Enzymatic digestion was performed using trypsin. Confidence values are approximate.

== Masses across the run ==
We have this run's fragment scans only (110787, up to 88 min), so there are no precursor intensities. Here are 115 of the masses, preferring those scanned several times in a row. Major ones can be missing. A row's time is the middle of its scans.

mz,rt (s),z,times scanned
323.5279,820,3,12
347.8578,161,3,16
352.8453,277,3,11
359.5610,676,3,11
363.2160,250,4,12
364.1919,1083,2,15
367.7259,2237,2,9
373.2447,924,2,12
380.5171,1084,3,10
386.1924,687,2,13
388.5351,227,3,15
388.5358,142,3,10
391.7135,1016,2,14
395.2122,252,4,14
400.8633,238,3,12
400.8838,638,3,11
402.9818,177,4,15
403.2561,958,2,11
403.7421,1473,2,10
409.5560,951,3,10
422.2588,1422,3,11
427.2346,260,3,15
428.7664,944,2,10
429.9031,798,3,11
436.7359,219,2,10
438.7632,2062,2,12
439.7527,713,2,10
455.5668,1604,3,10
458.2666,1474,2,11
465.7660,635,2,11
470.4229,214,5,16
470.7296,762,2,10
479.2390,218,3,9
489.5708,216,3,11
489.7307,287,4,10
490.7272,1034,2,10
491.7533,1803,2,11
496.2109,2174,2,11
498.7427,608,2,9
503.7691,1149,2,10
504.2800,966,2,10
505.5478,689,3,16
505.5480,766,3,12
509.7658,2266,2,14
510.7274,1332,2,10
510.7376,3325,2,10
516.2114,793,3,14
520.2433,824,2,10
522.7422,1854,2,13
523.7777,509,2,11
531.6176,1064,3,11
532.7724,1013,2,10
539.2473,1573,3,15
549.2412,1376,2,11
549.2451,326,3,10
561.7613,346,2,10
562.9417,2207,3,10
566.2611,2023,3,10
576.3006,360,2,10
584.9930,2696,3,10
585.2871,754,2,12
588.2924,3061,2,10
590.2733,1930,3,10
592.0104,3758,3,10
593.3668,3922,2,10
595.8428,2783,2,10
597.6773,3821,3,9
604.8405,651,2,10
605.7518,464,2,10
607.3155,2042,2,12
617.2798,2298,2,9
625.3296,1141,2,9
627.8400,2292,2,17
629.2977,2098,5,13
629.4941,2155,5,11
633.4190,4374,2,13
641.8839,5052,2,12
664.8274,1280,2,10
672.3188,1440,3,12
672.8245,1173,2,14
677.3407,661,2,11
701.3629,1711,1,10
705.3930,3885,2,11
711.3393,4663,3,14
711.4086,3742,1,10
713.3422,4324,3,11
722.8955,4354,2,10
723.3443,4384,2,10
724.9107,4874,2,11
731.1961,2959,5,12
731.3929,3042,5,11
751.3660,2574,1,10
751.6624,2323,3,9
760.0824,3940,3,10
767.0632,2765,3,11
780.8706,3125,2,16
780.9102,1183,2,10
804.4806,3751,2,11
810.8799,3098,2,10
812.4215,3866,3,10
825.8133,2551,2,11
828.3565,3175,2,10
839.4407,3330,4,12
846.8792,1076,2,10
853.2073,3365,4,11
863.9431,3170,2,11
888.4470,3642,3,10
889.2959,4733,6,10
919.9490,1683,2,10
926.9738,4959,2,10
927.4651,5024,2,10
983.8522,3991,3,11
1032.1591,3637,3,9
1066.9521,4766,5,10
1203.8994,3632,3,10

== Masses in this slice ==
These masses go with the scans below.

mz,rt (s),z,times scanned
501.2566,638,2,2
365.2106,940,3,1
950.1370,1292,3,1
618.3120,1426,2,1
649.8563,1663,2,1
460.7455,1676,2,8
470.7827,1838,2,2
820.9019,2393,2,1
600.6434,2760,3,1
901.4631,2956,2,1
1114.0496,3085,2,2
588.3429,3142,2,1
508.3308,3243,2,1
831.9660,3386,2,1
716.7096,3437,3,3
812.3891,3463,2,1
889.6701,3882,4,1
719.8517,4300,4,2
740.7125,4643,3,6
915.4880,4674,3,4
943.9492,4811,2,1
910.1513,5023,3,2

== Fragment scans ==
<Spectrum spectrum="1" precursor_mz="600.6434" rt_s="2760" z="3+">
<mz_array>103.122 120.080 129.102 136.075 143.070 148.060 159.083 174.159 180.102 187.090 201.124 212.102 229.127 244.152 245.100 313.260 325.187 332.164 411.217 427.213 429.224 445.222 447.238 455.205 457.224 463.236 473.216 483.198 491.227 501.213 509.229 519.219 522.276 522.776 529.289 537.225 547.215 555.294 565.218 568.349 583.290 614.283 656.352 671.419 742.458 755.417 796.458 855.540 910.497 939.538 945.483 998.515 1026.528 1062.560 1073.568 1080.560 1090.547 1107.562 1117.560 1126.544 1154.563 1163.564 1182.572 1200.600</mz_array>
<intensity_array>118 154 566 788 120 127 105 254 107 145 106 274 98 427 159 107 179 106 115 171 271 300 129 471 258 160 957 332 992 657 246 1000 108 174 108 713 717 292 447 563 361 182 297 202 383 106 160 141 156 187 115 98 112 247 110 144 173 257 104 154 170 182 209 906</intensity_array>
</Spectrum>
Fragment assignments: y5 = 568.35, y7 = 796.46, y8 = 910.50, y9 = 1073.57, b6 = 614.28, y1-H2O = 129.10, y8-NH3++ = 447.24, imm Y = 136.08
Possible identities: {"IANGEEIYNDLPNLPK": 0.90}

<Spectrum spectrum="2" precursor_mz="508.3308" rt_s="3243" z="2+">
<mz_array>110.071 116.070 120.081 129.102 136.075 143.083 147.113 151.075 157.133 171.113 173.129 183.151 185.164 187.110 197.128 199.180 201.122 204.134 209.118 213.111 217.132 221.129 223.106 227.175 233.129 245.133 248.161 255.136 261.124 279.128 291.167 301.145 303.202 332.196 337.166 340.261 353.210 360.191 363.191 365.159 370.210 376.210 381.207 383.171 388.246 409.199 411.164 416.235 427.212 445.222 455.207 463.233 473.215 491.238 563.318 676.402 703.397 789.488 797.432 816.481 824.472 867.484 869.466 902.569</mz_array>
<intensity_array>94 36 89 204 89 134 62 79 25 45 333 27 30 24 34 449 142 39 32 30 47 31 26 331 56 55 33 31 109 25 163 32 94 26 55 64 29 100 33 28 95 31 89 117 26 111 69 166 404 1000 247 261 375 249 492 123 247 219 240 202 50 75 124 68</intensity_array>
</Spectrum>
Fragment assignments: y1 = 147.11, y2 = 204.13, y3 = 303.20, y5 = 563.32, y6 = 676.40, y7 = 789.49, y8 = 902.57, b2 = 227.18, b3 = 340.26, y1-H2O = 129.10, y2-NH3 = 187.11, a2 = 199.18, int(PYV) = 360.19, imm Y = 136.08
Possible identities: {"ILLLPYVGK": 0.99}

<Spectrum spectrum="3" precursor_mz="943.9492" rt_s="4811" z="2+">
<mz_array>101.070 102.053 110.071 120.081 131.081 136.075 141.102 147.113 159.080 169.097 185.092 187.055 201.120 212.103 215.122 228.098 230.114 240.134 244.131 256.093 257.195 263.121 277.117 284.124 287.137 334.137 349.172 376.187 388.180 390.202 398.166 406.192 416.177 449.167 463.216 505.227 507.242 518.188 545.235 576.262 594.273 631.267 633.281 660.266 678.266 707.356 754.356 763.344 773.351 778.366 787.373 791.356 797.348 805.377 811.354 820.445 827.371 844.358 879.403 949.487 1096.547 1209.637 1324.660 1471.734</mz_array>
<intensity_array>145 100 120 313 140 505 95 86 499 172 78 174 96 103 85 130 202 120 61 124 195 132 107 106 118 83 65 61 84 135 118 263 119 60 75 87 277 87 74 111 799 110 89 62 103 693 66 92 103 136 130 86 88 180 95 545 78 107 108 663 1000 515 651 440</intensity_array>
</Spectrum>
Fragment assignments: y1 = 147.11, y3 = 349.17, y4 = 406.19, y5 = 507.24, y6 = 594.27, y7 = 707.36, y8 = 820.45, y9 = 949.49, y10 = 1096.55, y11 = 1209.64, y12 = 1324.66, y2-H2O = 244.13, y4-H2O = 388.18, y6-H2O = 576.26, a2 = 131.08, int(FE) = 277.12, int(DLF) = 376.19, int(LFE) = 390.20, int(DLFE) = 505.23, imm F = 120.08
Possible identities: {"TGCGELDLFEILSTGSDK at M+2": 0.99}

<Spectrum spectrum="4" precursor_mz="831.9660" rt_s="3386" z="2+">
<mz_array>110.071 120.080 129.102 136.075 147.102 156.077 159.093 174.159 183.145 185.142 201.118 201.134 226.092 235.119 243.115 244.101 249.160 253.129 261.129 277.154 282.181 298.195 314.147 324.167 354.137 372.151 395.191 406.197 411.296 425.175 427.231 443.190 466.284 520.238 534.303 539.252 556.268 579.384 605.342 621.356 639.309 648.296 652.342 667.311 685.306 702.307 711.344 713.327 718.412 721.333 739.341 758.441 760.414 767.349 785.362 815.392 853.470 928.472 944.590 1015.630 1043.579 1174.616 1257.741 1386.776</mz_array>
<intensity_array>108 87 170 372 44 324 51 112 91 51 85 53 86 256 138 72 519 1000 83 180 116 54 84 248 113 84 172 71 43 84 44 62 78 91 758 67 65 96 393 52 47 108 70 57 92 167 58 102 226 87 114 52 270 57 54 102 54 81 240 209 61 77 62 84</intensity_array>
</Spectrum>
Fragment assignments: y1 = 156.08, y2 = 253.13, y3 = 324.17, y5 = 534.30, y6 = 605.34, y9 = 944.59, y10 = 1015.63, y12 = 1257.74, y13 = 1386.78, b2 = 277.15, b3 = 406.20, b4 = 520.24, b5 = 648.30, y2-H2O = 235.12, b6-NH3 = 702.31, b7-NH3 = 815.39, b8-NH3 = 928.47, a2 = 249.16, int(LAP) = 282.18, int(NQA) = 314.15, int(ENQ) = 372.15, int(ALLL) = 411.30, int(NQAL) = 427.23, int(ENQA) = 443.19, imm H = 110.07, imm Y = 136.08
Possible identities: {"YIENQALLLAPIAPH": 0.99}

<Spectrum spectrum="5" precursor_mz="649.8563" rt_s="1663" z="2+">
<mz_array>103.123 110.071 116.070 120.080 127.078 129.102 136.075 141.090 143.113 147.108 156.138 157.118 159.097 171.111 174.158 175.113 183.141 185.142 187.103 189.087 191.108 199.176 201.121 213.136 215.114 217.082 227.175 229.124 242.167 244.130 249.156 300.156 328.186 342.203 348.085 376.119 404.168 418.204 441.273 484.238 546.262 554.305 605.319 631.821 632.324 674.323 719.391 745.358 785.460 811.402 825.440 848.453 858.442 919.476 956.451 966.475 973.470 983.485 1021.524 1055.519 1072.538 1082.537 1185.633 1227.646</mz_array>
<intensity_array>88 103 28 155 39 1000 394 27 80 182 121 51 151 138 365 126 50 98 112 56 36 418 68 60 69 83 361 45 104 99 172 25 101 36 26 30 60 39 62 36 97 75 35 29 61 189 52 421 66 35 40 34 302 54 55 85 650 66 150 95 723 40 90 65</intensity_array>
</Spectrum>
Fragment assignments: y3 = 418.20, y4 = 546.26, y5 = 674.32, y6 = 745.36, y7 = 858.44, y8 = 973.47, y9 = 1072.54, b2 = 227.18, b4 = 441.27, y8-NH3 = 956.45, y9-NH3 = 1055.52, int(DLA) = 300.16, int(LVD) = 328.19
Possible identities: {"ILVDLAQQQDR": 0.99}

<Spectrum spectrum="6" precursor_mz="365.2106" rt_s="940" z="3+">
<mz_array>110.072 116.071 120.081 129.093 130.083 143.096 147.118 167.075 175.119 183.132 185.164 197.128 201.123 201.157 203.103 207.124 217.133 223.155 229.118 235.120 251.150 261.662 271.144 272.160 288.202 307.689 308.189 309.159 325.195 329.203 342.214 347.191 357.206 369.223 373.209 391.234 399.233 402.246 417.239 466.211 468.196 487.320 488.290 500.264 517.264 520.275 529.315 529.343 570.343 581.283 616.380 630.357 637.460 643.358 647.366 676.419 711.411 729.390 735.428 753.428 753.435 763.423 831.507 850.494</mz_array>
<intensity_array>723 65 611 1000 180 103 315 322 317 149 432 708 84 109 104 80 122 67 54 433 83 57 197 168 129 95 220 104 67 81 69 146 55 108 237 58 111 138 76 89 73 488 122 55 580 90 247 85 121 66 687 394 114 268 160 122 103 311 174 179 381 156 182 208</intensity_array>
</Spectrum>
Fragment assignments: y1 = 175.12, y2 = 288.20, y4 = 529.34, y5 = 616.38, y6 = 753.44, y7 = 850.49, y3-NH3 = 399.23, y6-H2O = 735.43, y7-NH3++ = 417.24, imm H = 110.07
Possible identities: {"EIPHSLQIR at M+1": 0.99}

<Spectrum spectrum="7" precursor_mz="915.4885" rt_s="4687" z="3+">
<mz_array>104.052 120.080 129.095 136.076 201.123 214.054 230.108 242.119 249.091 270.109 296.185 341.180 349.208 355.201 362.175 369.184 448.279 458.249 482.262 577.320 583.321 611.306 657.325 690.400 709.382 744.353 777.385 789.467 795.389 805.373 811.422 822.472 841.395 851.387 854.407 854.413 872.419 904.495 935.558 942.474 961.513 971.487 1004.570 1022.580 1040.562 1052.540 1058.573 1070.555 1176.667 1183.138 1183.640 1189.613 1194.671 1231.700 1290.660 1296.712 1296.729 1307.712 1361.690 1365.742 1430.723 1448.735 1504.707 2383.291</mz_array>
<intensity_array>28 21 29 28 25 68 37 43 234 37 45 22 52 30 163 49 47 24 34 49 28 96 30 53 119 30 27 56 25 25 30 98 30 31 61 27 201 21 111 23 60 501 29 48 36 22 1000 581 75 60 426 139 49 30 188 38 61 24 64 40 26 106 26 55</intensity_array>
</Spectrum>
Fragment assignments: y3 = 349.21, y4 = 448.28, y5 = 577.32, y6 = 690.40, y7 = 789.47, y8 = 904.50, y9 = 961.51, y10 = 1058.57, y11 = 1189.61, y12 = 1290.66, y13 = 1361.69, y14 = 1448.74, y23 = 2383.29, b2 = 249.09, b3 = 362.18, b6 = 657.33, b7 = 744.35, b8 = 872.42, b9 = 971.49, b10 = 1070.56, b11 = 1183.64, b12 = 1296.73, y10-H2O = 1040.56, y14-H2O = 1430.72, y23-H2O++ = 1183.14, b8-H2O = 854.41, b10-H2O = 1052.54, b13-H2O = 1365.74, int(LS) = 201.12, int(PGD) = 270.11, int(PGDVL) = 482.26, int(PGDVLE) = 611.31, imm M = 104.05
Possible identities: {"TM[+15.9949]LPPTSQVVLLSATMPGDVLEVTTK": 0.99}

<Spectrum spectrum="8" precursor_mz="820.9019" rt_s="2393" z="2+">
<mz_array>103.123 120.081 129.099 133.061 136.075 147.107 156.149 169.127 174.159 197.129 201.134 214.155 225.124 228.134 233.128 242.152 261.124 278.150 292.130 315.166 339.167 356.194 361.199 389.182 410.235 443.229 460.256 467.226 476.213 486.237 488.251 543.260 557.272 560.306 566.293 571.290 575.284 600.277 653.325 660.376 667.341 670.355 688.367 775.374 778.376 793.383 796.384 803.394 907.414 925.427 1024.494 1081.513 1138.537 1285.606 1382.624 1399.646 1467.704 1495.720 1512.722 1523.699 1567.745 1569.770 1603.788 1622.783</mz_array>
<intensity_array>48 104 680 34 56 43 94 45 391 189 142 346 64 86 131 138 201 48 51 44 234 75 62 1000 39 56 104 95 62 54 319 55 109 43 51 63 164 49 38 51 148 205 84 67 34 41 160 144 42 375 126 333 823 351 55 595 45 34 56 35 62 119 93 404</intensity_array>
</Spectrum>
Fragment assignments: y3 = 467.23, y4 = 566.29, y5 = 667.34, y6 = 796.38, y7 = 925.43, y8 = 1024.49, y9 = 1081.51, y10 = 1138.54, y11 = 1285.61, y12 = 1399.65, y13 = 1512.72, b2 = 242.15, b3 = 356.19, y6-H2O = 778.38, y7-H2O = 907.41, y12-NH3 = 1382.62, y13-NH3 = 1495.72, b2-NH3 = 225.12, b3-NH3 = 339.17, b4-NH3 = 486.24, b5-NH3 = 543.26, b6-NH3 = 600.28, a2 = 214.16, int(IN) = 228.13, imm F = 120.08, imm Y = 136.08
Possible identities: {"QINFGGVEETVYER": 0.99}

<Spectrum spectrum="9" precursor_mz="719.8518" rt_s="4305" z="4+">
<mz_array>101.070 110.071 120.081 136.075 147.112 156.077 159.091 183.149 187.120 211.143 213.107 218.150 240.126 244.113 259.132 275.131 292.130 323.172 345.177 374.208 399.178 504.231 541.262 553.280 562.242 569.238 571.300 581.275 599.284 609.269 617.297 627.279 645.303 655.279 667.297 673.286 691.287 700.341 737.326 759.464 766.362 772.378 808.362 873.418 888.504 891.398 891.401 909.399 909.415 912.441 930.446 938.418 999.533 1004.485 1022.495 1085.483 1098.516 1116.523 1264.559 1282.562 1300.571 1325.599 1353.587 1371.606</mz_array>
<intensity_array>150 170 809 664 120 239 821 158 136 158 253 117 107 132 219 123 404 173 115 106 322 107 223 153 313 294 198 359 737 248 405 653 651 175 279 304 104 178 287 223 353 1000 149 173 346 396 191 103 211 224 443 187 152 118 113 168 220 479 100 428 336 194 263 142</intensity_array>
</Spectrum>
Fragment assignments: y1 = 147.11, y2 = 218.15, y7 = 759.46, y8 = 888.50, b4 = 504.23, b5 = 667.30, b6 = 766.36, b8 = 938.42, b9 = 1085.48, b11 = 1300.57, b12 = 1371.61, y9-NH3 = 999.53, b11-H2O = 1282.56, b12-H2O = 1353.59, imm Q = 101.07, imm H = 110.07, imm F = 120.08, imm Y = 136.08
Possible identities: {"HHQTYVN[+0.9840]GFNTAVDQFQELSDLLAK": 0.85}

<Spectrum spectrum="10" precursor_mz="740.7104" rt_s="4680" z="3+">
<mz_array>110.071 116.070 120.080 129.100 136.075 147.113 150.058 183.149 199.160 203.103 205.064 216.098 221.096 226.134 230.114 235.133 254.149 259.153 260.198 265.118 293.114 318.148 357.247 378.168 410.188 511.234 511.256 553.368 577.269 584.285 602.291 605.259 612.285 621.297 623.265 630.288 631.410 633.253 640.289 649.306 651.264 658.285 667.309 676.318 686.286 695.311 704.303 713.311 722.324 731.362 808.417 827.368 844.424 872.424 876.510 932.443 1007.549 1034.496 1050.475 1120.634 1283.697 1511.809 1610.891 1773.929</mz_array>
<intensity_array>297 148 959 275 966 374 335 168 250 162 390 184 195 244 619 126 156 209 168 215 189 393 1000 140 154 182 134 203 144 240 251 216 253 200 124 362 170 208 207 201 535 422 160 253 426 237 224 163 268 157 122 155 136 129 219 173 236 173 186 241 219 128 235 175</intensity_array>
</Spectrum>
Fragment assignments: y1 = 147.11, y2 = 260.20, y3 = 357.25, y5 = 553.37, y7 = 876.51, y8 = 1007.55, y9 = 1120.63, y10 = 1283.70, y12 = 1511.81, y14 = 1773.93, b2 = 205.06, b3 = 318.15, b15++ = 932.44, b3-CH4SO = 254.15, int(YVD) = 378.17, imm H = 110.07, imm Y = 136.08
Possible identities: {"M[+15.9949]GLEYVDLYLMHWPVPLK": 0.99}

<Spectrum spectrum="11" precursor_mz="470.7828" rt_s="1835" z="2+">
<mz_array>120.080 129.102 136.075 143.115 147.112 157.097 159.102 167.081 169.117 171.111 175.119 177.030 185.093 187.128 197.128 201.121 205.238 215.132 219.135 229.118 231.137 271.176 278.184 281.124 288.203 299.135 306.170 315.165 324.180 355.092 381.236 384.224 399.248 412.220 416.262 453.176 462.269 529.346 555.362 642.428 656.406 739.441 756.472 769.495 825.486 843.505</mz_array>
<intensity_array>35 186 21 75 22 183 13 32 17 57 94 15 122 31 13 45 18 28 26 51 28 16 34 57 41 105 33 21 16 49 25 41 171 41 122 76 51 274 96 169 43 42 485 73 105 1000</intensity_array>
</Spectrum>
Fragment assignments: y1 = 175.12, y2 = 288.20, y3 = 416.26, y4 = 529.35, y5 = 642.43, y6 = 756.47, y7 = 843.51, b2 = 185.09, b3 = 299.14, b4 = 412.22, y2-NH3 = 271.18, y6-NH3 = 739.44, y7-H2O = 825.49, b2-H2O = 167.08, b3-H2O = 281.12, a2 = 157.10, a4 = 384.22, precursor-NH3++ = 462.27, int(SNL) = 315.17
Possible identities: {"PSNLLQLR": 0.99}

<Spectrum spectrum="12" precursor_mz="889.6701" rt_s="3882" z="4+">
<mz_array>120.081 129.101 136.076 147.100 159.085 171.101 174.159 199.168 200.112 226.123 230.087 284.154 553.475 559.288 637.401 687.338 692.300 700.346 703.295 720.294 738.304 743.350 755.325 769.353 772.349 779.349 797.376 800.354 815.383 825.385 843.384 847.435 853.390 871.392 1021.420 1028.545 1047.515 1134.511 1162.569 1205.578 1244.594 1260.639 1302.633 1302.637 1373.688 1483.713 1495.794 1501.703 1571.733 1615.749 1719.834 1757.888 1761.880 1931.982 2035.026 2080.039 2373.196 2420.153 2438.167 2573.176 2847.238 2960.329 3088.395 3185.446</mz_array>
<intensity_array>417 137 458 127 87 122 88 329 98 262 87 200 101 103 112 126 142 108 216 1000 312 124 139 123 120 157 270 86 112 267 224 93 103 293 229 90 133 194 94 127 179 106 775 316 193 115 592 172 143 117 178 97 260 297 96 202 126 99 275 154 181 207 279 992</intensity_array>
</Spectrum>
Fragment assignments: y7 = 847.44, y9 = 1047.52, y11 = 1205.58, y12 = 1302.63, y13 = 1373.69, y13++ = 687.34, y14 = 1501.70, y16 = 1719.83, y22 = 2420.15, b10 = 1021.42, b11 = 1134.51, y1-H2O = 129.10, y14-H2O = 1483.71, imm F = 120.08, imm Y = 136.08
Possible identities: {"M[+15.9949]VLSGEGSDEIFGGYLYFAQAPSAAEFHTESVK at M+2": 0.90}

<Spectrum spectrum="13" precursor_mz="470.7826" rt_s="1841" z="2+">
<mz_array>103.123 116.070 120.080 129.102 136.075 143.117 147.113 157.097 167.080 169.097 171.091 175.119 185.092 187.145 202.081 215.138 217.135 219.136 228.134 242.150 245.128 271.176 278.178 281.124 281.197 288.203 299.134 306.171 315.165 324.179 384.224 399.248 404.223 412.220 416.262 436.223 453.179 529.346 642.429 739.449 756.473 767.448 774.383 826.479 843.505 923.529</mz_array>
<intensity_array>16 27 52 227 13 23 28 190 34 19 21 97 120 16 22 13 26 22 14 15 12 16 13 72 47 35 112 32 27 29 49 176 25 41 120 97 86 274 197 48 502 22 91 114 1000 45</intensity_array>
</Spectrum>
Same precursor as scan 11 and at about the same time. Recurring here: that scan's b4, y1, y2, y3, y4, y5, y6 and y7.
Fragment assignments: y1 = 175.12, y2 = 288.20, y3 = 416.26, y4 = 529.35, y5 = 642.43, y6 = 756.47, y7 = 843.51, b2 = 185.09, b3 = 299.13, b4 = 412.22, y2-NH3 = 271.18, y6-NH3 = 739.45, y7-NH3 = 826.48, b2-H2O = 167.08, b3-H2O = 281.12, a2 = 157.10, a4 = 384.22, int(SN) = 202.08, int(NL) = 228.13, int(LQ) = 242.15, int(SNL) = 315.17
Possible identities: {"PSNLLQLR": 0.99}

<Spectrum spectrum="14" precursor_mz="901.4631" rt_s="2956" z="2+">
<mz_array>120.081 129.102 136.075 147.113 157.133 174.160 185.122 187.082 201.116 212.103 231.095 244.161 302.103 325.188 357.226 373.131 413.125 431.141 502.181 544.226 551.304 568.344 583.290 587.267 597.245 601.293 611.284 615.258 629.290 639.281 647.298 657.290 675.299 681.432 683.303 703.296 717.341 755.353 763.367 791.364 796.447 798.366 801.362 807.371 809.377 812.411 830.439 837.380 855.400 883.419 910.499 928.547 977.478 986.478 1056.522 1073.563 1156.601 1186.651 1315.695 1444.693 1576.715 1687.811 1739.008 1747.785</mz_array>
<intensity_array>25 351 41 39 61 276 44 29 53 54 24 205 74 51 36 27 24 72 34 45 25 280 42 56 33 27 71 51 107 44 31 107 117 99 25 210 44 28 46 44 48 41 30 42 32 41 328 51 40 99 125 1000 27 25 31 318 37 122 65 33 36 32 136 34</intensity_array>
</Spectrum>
Fragment assignments: y1 = 147.11, y2 = 244.16, y5 = 568.34, y6 = 681.43, y7 = 796.45, y8 = 910.50, y9 = 1073.56, y10 = 1186.65, y11 = 1315.70, y15 = 1687.81, b6 = 615.26, y1-H2O = 129.10, y9-NH3 = 1056.52, b6-H2O = 597.25, a2 = 157.13, a6 = 587.27, int(LPN) = 325.19, int(N[+0.9840]GEE) = 431.14, imm Y = 136.08
Possible identities: {"IAN[+0.9840]GEEIYNDLPNLPK at M+1": 0.85, "IANGEEIYNDLPNLPK at M+2": 0.05}
Deamidation and a 13C precursor both add about 1 Da.

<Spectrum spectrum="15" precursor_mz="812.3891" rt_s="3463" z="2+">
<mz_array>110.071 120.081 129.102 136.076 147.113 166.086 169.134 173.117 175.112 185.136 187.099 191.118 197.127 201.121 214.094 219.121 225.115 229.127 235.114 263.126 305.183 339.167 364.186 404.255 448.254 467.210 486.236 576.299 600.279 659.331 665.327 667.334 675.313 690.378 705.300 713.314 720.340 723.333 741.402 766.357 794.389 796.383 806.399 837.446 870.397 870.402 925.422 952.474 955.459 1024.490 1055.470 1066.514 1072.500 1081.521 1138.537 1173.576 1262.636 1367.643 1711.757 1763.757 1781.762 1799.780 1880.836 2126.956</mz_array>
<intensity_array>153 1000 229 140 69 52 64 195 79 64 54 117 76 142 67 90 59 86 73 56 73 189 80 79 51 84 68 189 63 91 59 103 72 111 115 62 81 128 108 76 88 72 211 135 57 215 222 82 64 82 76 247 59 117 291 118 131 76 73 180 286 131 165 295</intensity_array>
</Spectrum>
Relative to scan 8, this peptide measures about 17.03 Da lighter. Recurring here: that scan's y5, y6, y7, y8, y9 and y10. Moved by the same mass: that scan's b3 to 339.17.
Fragment assignments: y5 = 667.33, y6 = 796.38, y7 = 925.42, y8 = 1024.49, y9 = 1081.52, y10 = 1138.54, b3 = 339.17, b4 = 486.24, b6 = 600.28, a2 = 197.13, int(TVY) = 364.19, imm F = 120.08, imm Y = 136.08
Possible identities: {"[-17.0265]-QINFGGVEETVYER": 0.99}
Probable second peptide in the scan: FADGFLIHSGQPVNDFIETATR, charge 3, m/z 812.40; its peaks: y4 = 448.25, y6 = 690.38, y7 = 837.45, y8 = 952.47, y9 = 1066.51, b11 = 1173.58, y11 = 1262.64

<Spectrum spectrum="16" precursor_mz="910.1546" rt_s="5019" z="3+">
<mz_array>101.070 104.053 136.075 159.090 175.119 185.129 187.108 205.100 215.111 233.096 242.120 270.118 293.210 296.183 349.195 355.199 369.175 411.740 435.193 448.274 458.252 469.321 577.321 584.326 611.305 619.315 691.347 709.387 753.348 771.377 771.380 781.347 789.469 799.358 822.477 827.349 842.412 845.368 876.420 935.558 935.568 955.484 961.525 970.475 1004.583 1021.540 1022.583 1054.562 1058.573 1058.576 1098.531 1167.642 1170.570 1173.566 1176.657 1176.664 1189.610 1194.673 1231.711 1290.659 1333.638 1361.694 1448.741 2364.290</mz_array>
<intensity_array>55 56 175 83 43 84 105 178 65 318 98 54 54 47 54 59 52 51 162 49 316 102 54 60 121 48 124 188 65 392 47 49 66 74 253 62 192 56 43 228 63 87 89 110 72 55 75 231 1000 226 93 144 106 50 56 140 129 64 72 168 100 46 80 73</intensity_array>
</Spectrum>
Against scan 7, this peptide measures about 16.00 Da lighter. Shared peaks include that scan's y5, y7, y9, y10, y11, y12, y13 and y14. Moved by the same mass: scan 7's b2 to 233.10, b9 to 955.48, b10 to 1054.56, b11 to 1167.64.
Fragment assignments: y4 = 448.27, y5 = 577.32, y7 = 789.47, y9 = 961.53, y10 = 1058.57, y11 = 1189.61, y12 = 1290.66, y13 = 1361.69, y14 = 1448.74, b2 = 233.10, b9 = 955.48, b10 = 1054.56, b11 = 1167.64, a2 = 205.10, int(PGDV) = 369.18, int(PGDVLE) = 611.31, imm Q = 101.07, imm M = 104.05
Possible identities: {"TMLPPTSQVVLLSATMPGDVLEVTTK": 0.99}

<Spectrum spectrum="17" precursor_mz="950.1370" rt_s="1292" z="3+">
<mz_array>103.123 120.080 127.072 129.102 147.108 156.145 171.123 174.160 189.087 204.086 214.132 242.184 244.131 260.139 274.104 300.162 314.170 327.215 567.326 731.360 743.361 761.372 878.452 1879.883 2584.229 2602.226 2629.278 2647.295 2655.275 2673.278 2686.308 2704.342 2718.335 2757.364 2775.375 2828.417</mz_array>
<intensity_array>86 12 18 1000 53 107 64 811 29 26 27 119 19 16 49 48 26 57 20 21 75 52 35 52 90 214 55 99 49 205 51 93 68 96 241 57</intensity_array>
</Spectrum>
Fragment assignments: nothing assigned
Possible identities: no peptide assigned

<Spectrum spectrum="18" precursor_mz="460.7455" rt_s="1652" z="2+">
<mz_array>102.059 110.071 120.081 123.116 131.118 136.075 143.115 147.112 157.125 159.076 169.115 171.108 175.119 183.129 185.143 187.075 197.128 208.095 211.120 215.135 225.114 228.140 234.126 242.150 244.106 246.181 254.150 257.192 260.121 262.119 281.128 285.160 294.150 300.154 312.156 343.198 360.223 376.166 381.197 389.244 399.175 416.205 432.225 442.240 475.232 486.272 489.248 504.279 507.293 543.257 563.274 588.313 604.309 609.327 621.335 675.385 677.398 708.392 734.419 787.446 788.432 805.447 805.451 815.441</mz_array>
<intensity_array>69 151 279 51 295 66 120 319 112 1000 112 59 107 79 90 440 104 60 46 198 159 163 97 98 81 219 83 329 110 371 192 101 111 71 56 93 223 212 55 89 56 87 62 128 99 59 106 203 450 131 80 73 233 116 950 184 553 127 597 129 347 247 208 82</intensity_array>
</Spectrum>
Fragment assignments: y1 = 147.11, y2 = 246.18, y3 = 360.22, y4 = 507.29, y4++ = 254.15, y5 = 621.34, y6 = 734.42, y7 = 805.45, b2 = 187.08, b3 = 300.15, y3-NH3 = 343.20, y5-NH3 = 604.31, y7-NH3 = 788.43, b5-H2O = 543.26, a2 = 159.08, int(NF) = 262.12, int(NFNV) = 475.23, int(LNFN) = 489.25, imm F = 120.08
Possible identities: {"DALNFNVK": 0.99}

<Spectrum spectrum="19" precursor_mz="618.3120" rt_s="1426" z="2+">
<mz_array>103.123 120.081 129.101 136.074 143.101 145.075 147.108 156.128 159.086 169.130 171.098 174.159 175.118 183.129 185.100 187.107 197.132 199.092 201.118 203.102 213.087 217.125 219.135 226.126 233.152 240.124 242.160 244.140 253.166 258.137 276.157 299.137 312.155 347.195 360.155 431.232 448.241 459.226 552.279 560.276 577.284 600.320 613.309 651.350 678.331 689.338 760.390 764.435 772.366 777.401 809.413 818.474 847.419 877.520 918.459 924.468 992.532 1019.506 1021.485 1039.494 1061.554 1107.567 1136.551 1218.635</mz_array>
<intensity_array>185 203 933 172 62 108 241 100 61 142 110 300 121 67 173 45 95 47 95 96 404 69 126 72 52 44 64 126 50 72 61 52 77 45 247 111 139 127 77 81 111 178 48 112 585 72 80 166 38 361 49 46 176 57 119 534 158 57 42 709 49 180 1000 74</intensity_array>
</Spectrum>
Fragment assignments: y2 = 276.16, y3 = 347.20, y4 = 448.24, y5 = 577.28, y6 = 678.33, y7 = 777.40, y8 = 924.47, y9 = 1039.49, y10 = 1136.55, b2 = 197.13, b3 = 312.16, b4 = 459.23, y9-H2O = 1021.49, a4 = 431.23, int(PDF) = 360.16, int(PDFVT) = 560.28, imm F = 120.08
Possible identities: {"VPDFVTETAEK": 0.99}

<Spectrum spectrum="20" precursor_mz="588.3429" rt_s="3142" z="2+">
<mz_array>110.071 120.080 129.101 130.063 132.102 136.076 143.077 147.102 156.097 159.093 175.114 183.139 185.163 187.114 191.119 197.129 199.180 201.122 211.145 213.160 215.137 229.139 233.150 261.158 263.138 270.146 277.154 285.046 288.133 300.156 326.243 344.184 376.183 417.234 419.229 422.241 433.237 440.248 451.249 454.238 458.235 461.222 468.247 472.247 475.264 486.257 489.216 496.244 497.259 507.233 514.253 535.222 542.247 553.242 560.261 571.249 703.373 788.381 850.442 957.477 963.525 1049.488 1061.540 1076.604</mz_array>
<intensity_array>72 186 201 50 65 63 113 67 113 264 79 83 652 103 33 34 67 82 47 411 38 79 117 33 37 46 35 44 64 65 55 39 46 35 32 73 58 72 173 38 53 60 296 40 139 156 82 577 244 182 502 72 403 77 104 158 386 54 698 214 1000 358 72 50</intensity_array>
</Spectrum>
Fragment assignments: y4 = 475.26, y6 = 703.37, y7 = 850.44, y8 = 963.53, y9 = 1076.60, b2 = 213.16, b3 = 326.24, y4-NH3 = 458.24, a2 = 185.16, int(LFD) = 376.18, imm F = 120.08
Possible identities: {"VILFDINSVR": 0.80, "VILFDLNSVR": 0.15}
The sequence fits with Ile and with Leu.

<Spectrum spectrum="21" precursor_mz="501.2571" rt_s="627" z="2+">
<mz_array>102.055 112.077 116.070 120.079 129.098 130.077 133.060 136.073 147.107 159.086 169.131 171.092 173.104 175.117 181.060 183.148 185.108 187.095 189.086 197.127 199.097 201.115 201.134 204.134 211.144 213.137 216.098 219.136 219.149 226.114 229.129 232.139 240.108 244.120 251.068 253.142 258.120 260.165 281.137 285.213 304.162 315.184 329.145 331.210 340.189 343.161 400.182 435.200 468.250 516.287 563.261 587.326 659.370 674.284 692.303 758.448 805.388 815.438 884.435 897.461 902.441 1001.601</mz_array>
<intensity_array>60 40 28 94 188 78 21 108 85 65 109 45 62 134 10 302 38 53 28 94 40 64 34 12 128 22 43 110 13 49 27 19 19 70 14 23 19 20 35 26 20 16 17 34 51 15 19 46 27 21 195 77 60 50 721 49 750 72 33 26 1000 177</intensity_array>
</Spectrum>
Fragment assignments: y1 = 175.12, y2 = 304.16, y3 = 435.20, y4 = 563.26, y5 = 692.30, y6 = 805.39, y7 = 902.44, b2 = 197.13, y5-H2O = 674.28, y7-H2O = 884.44, a2 = 169.13, int(PL-CO) = 183.15, int(PL) = 211.14, int(PLE) = 340.19, imm E = 102.06
Possible identities: {"VPLEQMER": 0.99}

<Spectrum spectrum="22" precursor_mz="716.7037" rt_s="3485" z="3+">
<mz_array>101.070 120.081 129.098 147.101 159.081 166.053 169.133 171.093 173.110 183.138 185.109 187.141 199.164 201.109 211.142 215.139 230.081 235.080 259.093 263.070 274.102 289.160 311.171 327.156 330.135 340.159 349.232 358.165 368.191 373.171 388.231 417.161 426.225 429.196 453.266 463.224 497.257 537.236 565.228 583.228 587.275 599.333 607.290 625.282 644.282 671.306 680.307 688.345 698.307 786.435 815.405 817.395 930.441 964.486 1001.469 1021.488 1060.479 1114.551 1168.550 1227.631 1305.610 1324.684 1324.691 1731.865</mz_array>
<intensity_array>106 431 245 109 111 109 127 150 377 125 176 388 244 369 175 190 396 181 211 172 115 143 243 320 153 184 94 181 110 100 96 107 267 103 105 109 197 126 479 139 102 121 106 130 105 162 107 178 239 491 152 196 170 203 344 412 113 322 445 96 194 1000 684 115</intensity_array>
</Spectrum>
Fragment assignments: y5 = 599.33, y7 = 815.41, y8 = 930.44, y9 = 1001.47, y10 = 1114.55, y11 = 1227.63, y12 = 1324.68, b3 = 230.08, y16-NH3 = 1731.87
Possible identities: {"DGGLGPVDIPLIADTN[+0.9840]HSLSR": 0.85}

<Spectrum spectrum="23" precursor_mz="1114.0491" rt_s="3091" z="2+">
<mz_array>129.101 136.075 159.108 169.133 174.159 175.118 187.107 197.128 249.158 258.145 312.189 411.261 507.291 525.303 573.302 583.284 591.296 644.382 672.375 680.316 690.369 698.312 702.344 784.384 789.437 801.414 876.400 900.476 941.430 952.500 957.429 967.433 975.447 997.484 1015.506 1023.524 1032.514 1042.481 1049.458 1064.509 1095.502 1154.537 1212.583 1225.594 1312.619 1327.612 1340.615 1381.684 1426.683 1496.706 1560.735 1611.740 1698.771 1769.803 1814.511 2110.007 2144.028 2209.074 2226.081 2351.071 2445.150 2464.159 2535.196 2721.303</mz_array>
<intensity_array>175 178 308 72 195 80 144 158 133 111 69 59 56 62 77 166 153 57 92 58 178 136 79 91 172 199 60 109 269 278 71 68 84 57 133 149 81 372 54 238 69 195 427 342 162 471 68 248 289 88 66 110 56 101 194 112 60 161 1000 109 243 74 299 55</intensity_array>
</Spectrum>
Fragment assignments: y1 = 175.12, y5 = 583.28, y6 = 698.31, y9 = 941.43, y10 = 1042.48, y12 = 1212.58, y13 = 1327.61, y14 = 1426.68, y20++ = 1064.51, b2 = 197.13, b4 = 411.26, b5 = 525.30, b6 = 672.38, b7 = 801.41, b8 = 900.48, b9 = 1015.51, y20-H2O = 2110.01, b5-H2O = 507.29, b7-NH3 = 784.38, a2 = 169.13, int(PIT) = 312.19, int(PITNF) = 573.30, int(PITNFE) = 702.34, imm Y = 136.08
Possible identities: {"VPITNFEVDGLTGSVDSSAYR": 0.99}

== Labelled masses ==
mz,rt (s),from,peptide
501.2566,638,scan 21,VPLEQMER
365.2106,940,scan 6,EIPHSLQIR at M+1
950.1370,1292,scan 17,unknown
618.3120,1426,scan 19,VPDFVTETAEK
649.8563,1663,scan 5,ILVDLAQQQDR
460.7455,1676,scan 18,DALNFNVK
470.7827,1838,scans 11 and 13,PSNLLQLR
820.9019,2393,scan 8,QINFGGVEETVYER
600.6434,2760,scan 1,IANGEEIYNDLPNLPK
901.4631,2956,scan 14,IAN[+0.9840]GEEIYNDLPNLPK at M+1
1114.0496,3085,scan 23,VPITNFEVDGLTGSVDSSAYR
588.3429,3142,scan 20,VILFDINSVR (I or L uncertain)
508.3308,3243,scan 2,ILLLPYVGK
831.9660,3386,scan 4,YIENQALLLAPIAPH
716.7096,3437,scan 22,DGGLGPVDIPLIADTN[+0.9840]HSLSR
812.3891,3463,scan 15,[-17.0265]-QINFGGVEETVYER
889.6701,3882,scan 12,M[+15.9949]VLSGEGSDEIFGGYLYFAQAPSAAEFHTESVK at M+2
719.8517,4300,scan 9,HHQTYVN[+0.9840]GFNTAVDQFQELSDLLAK
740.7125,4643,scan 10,M[+15.9949]GLEYVDLYLMHWPVPLK
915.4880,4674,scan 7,TM[+15.9949]LPPTSQVVLLSATMPGDVLEVTTK
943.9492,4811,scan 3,TGCGELDLFEILSTGSDK at M+2
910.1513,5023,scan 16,TMLPPTSQVVLLSATMPGDVLEVTTK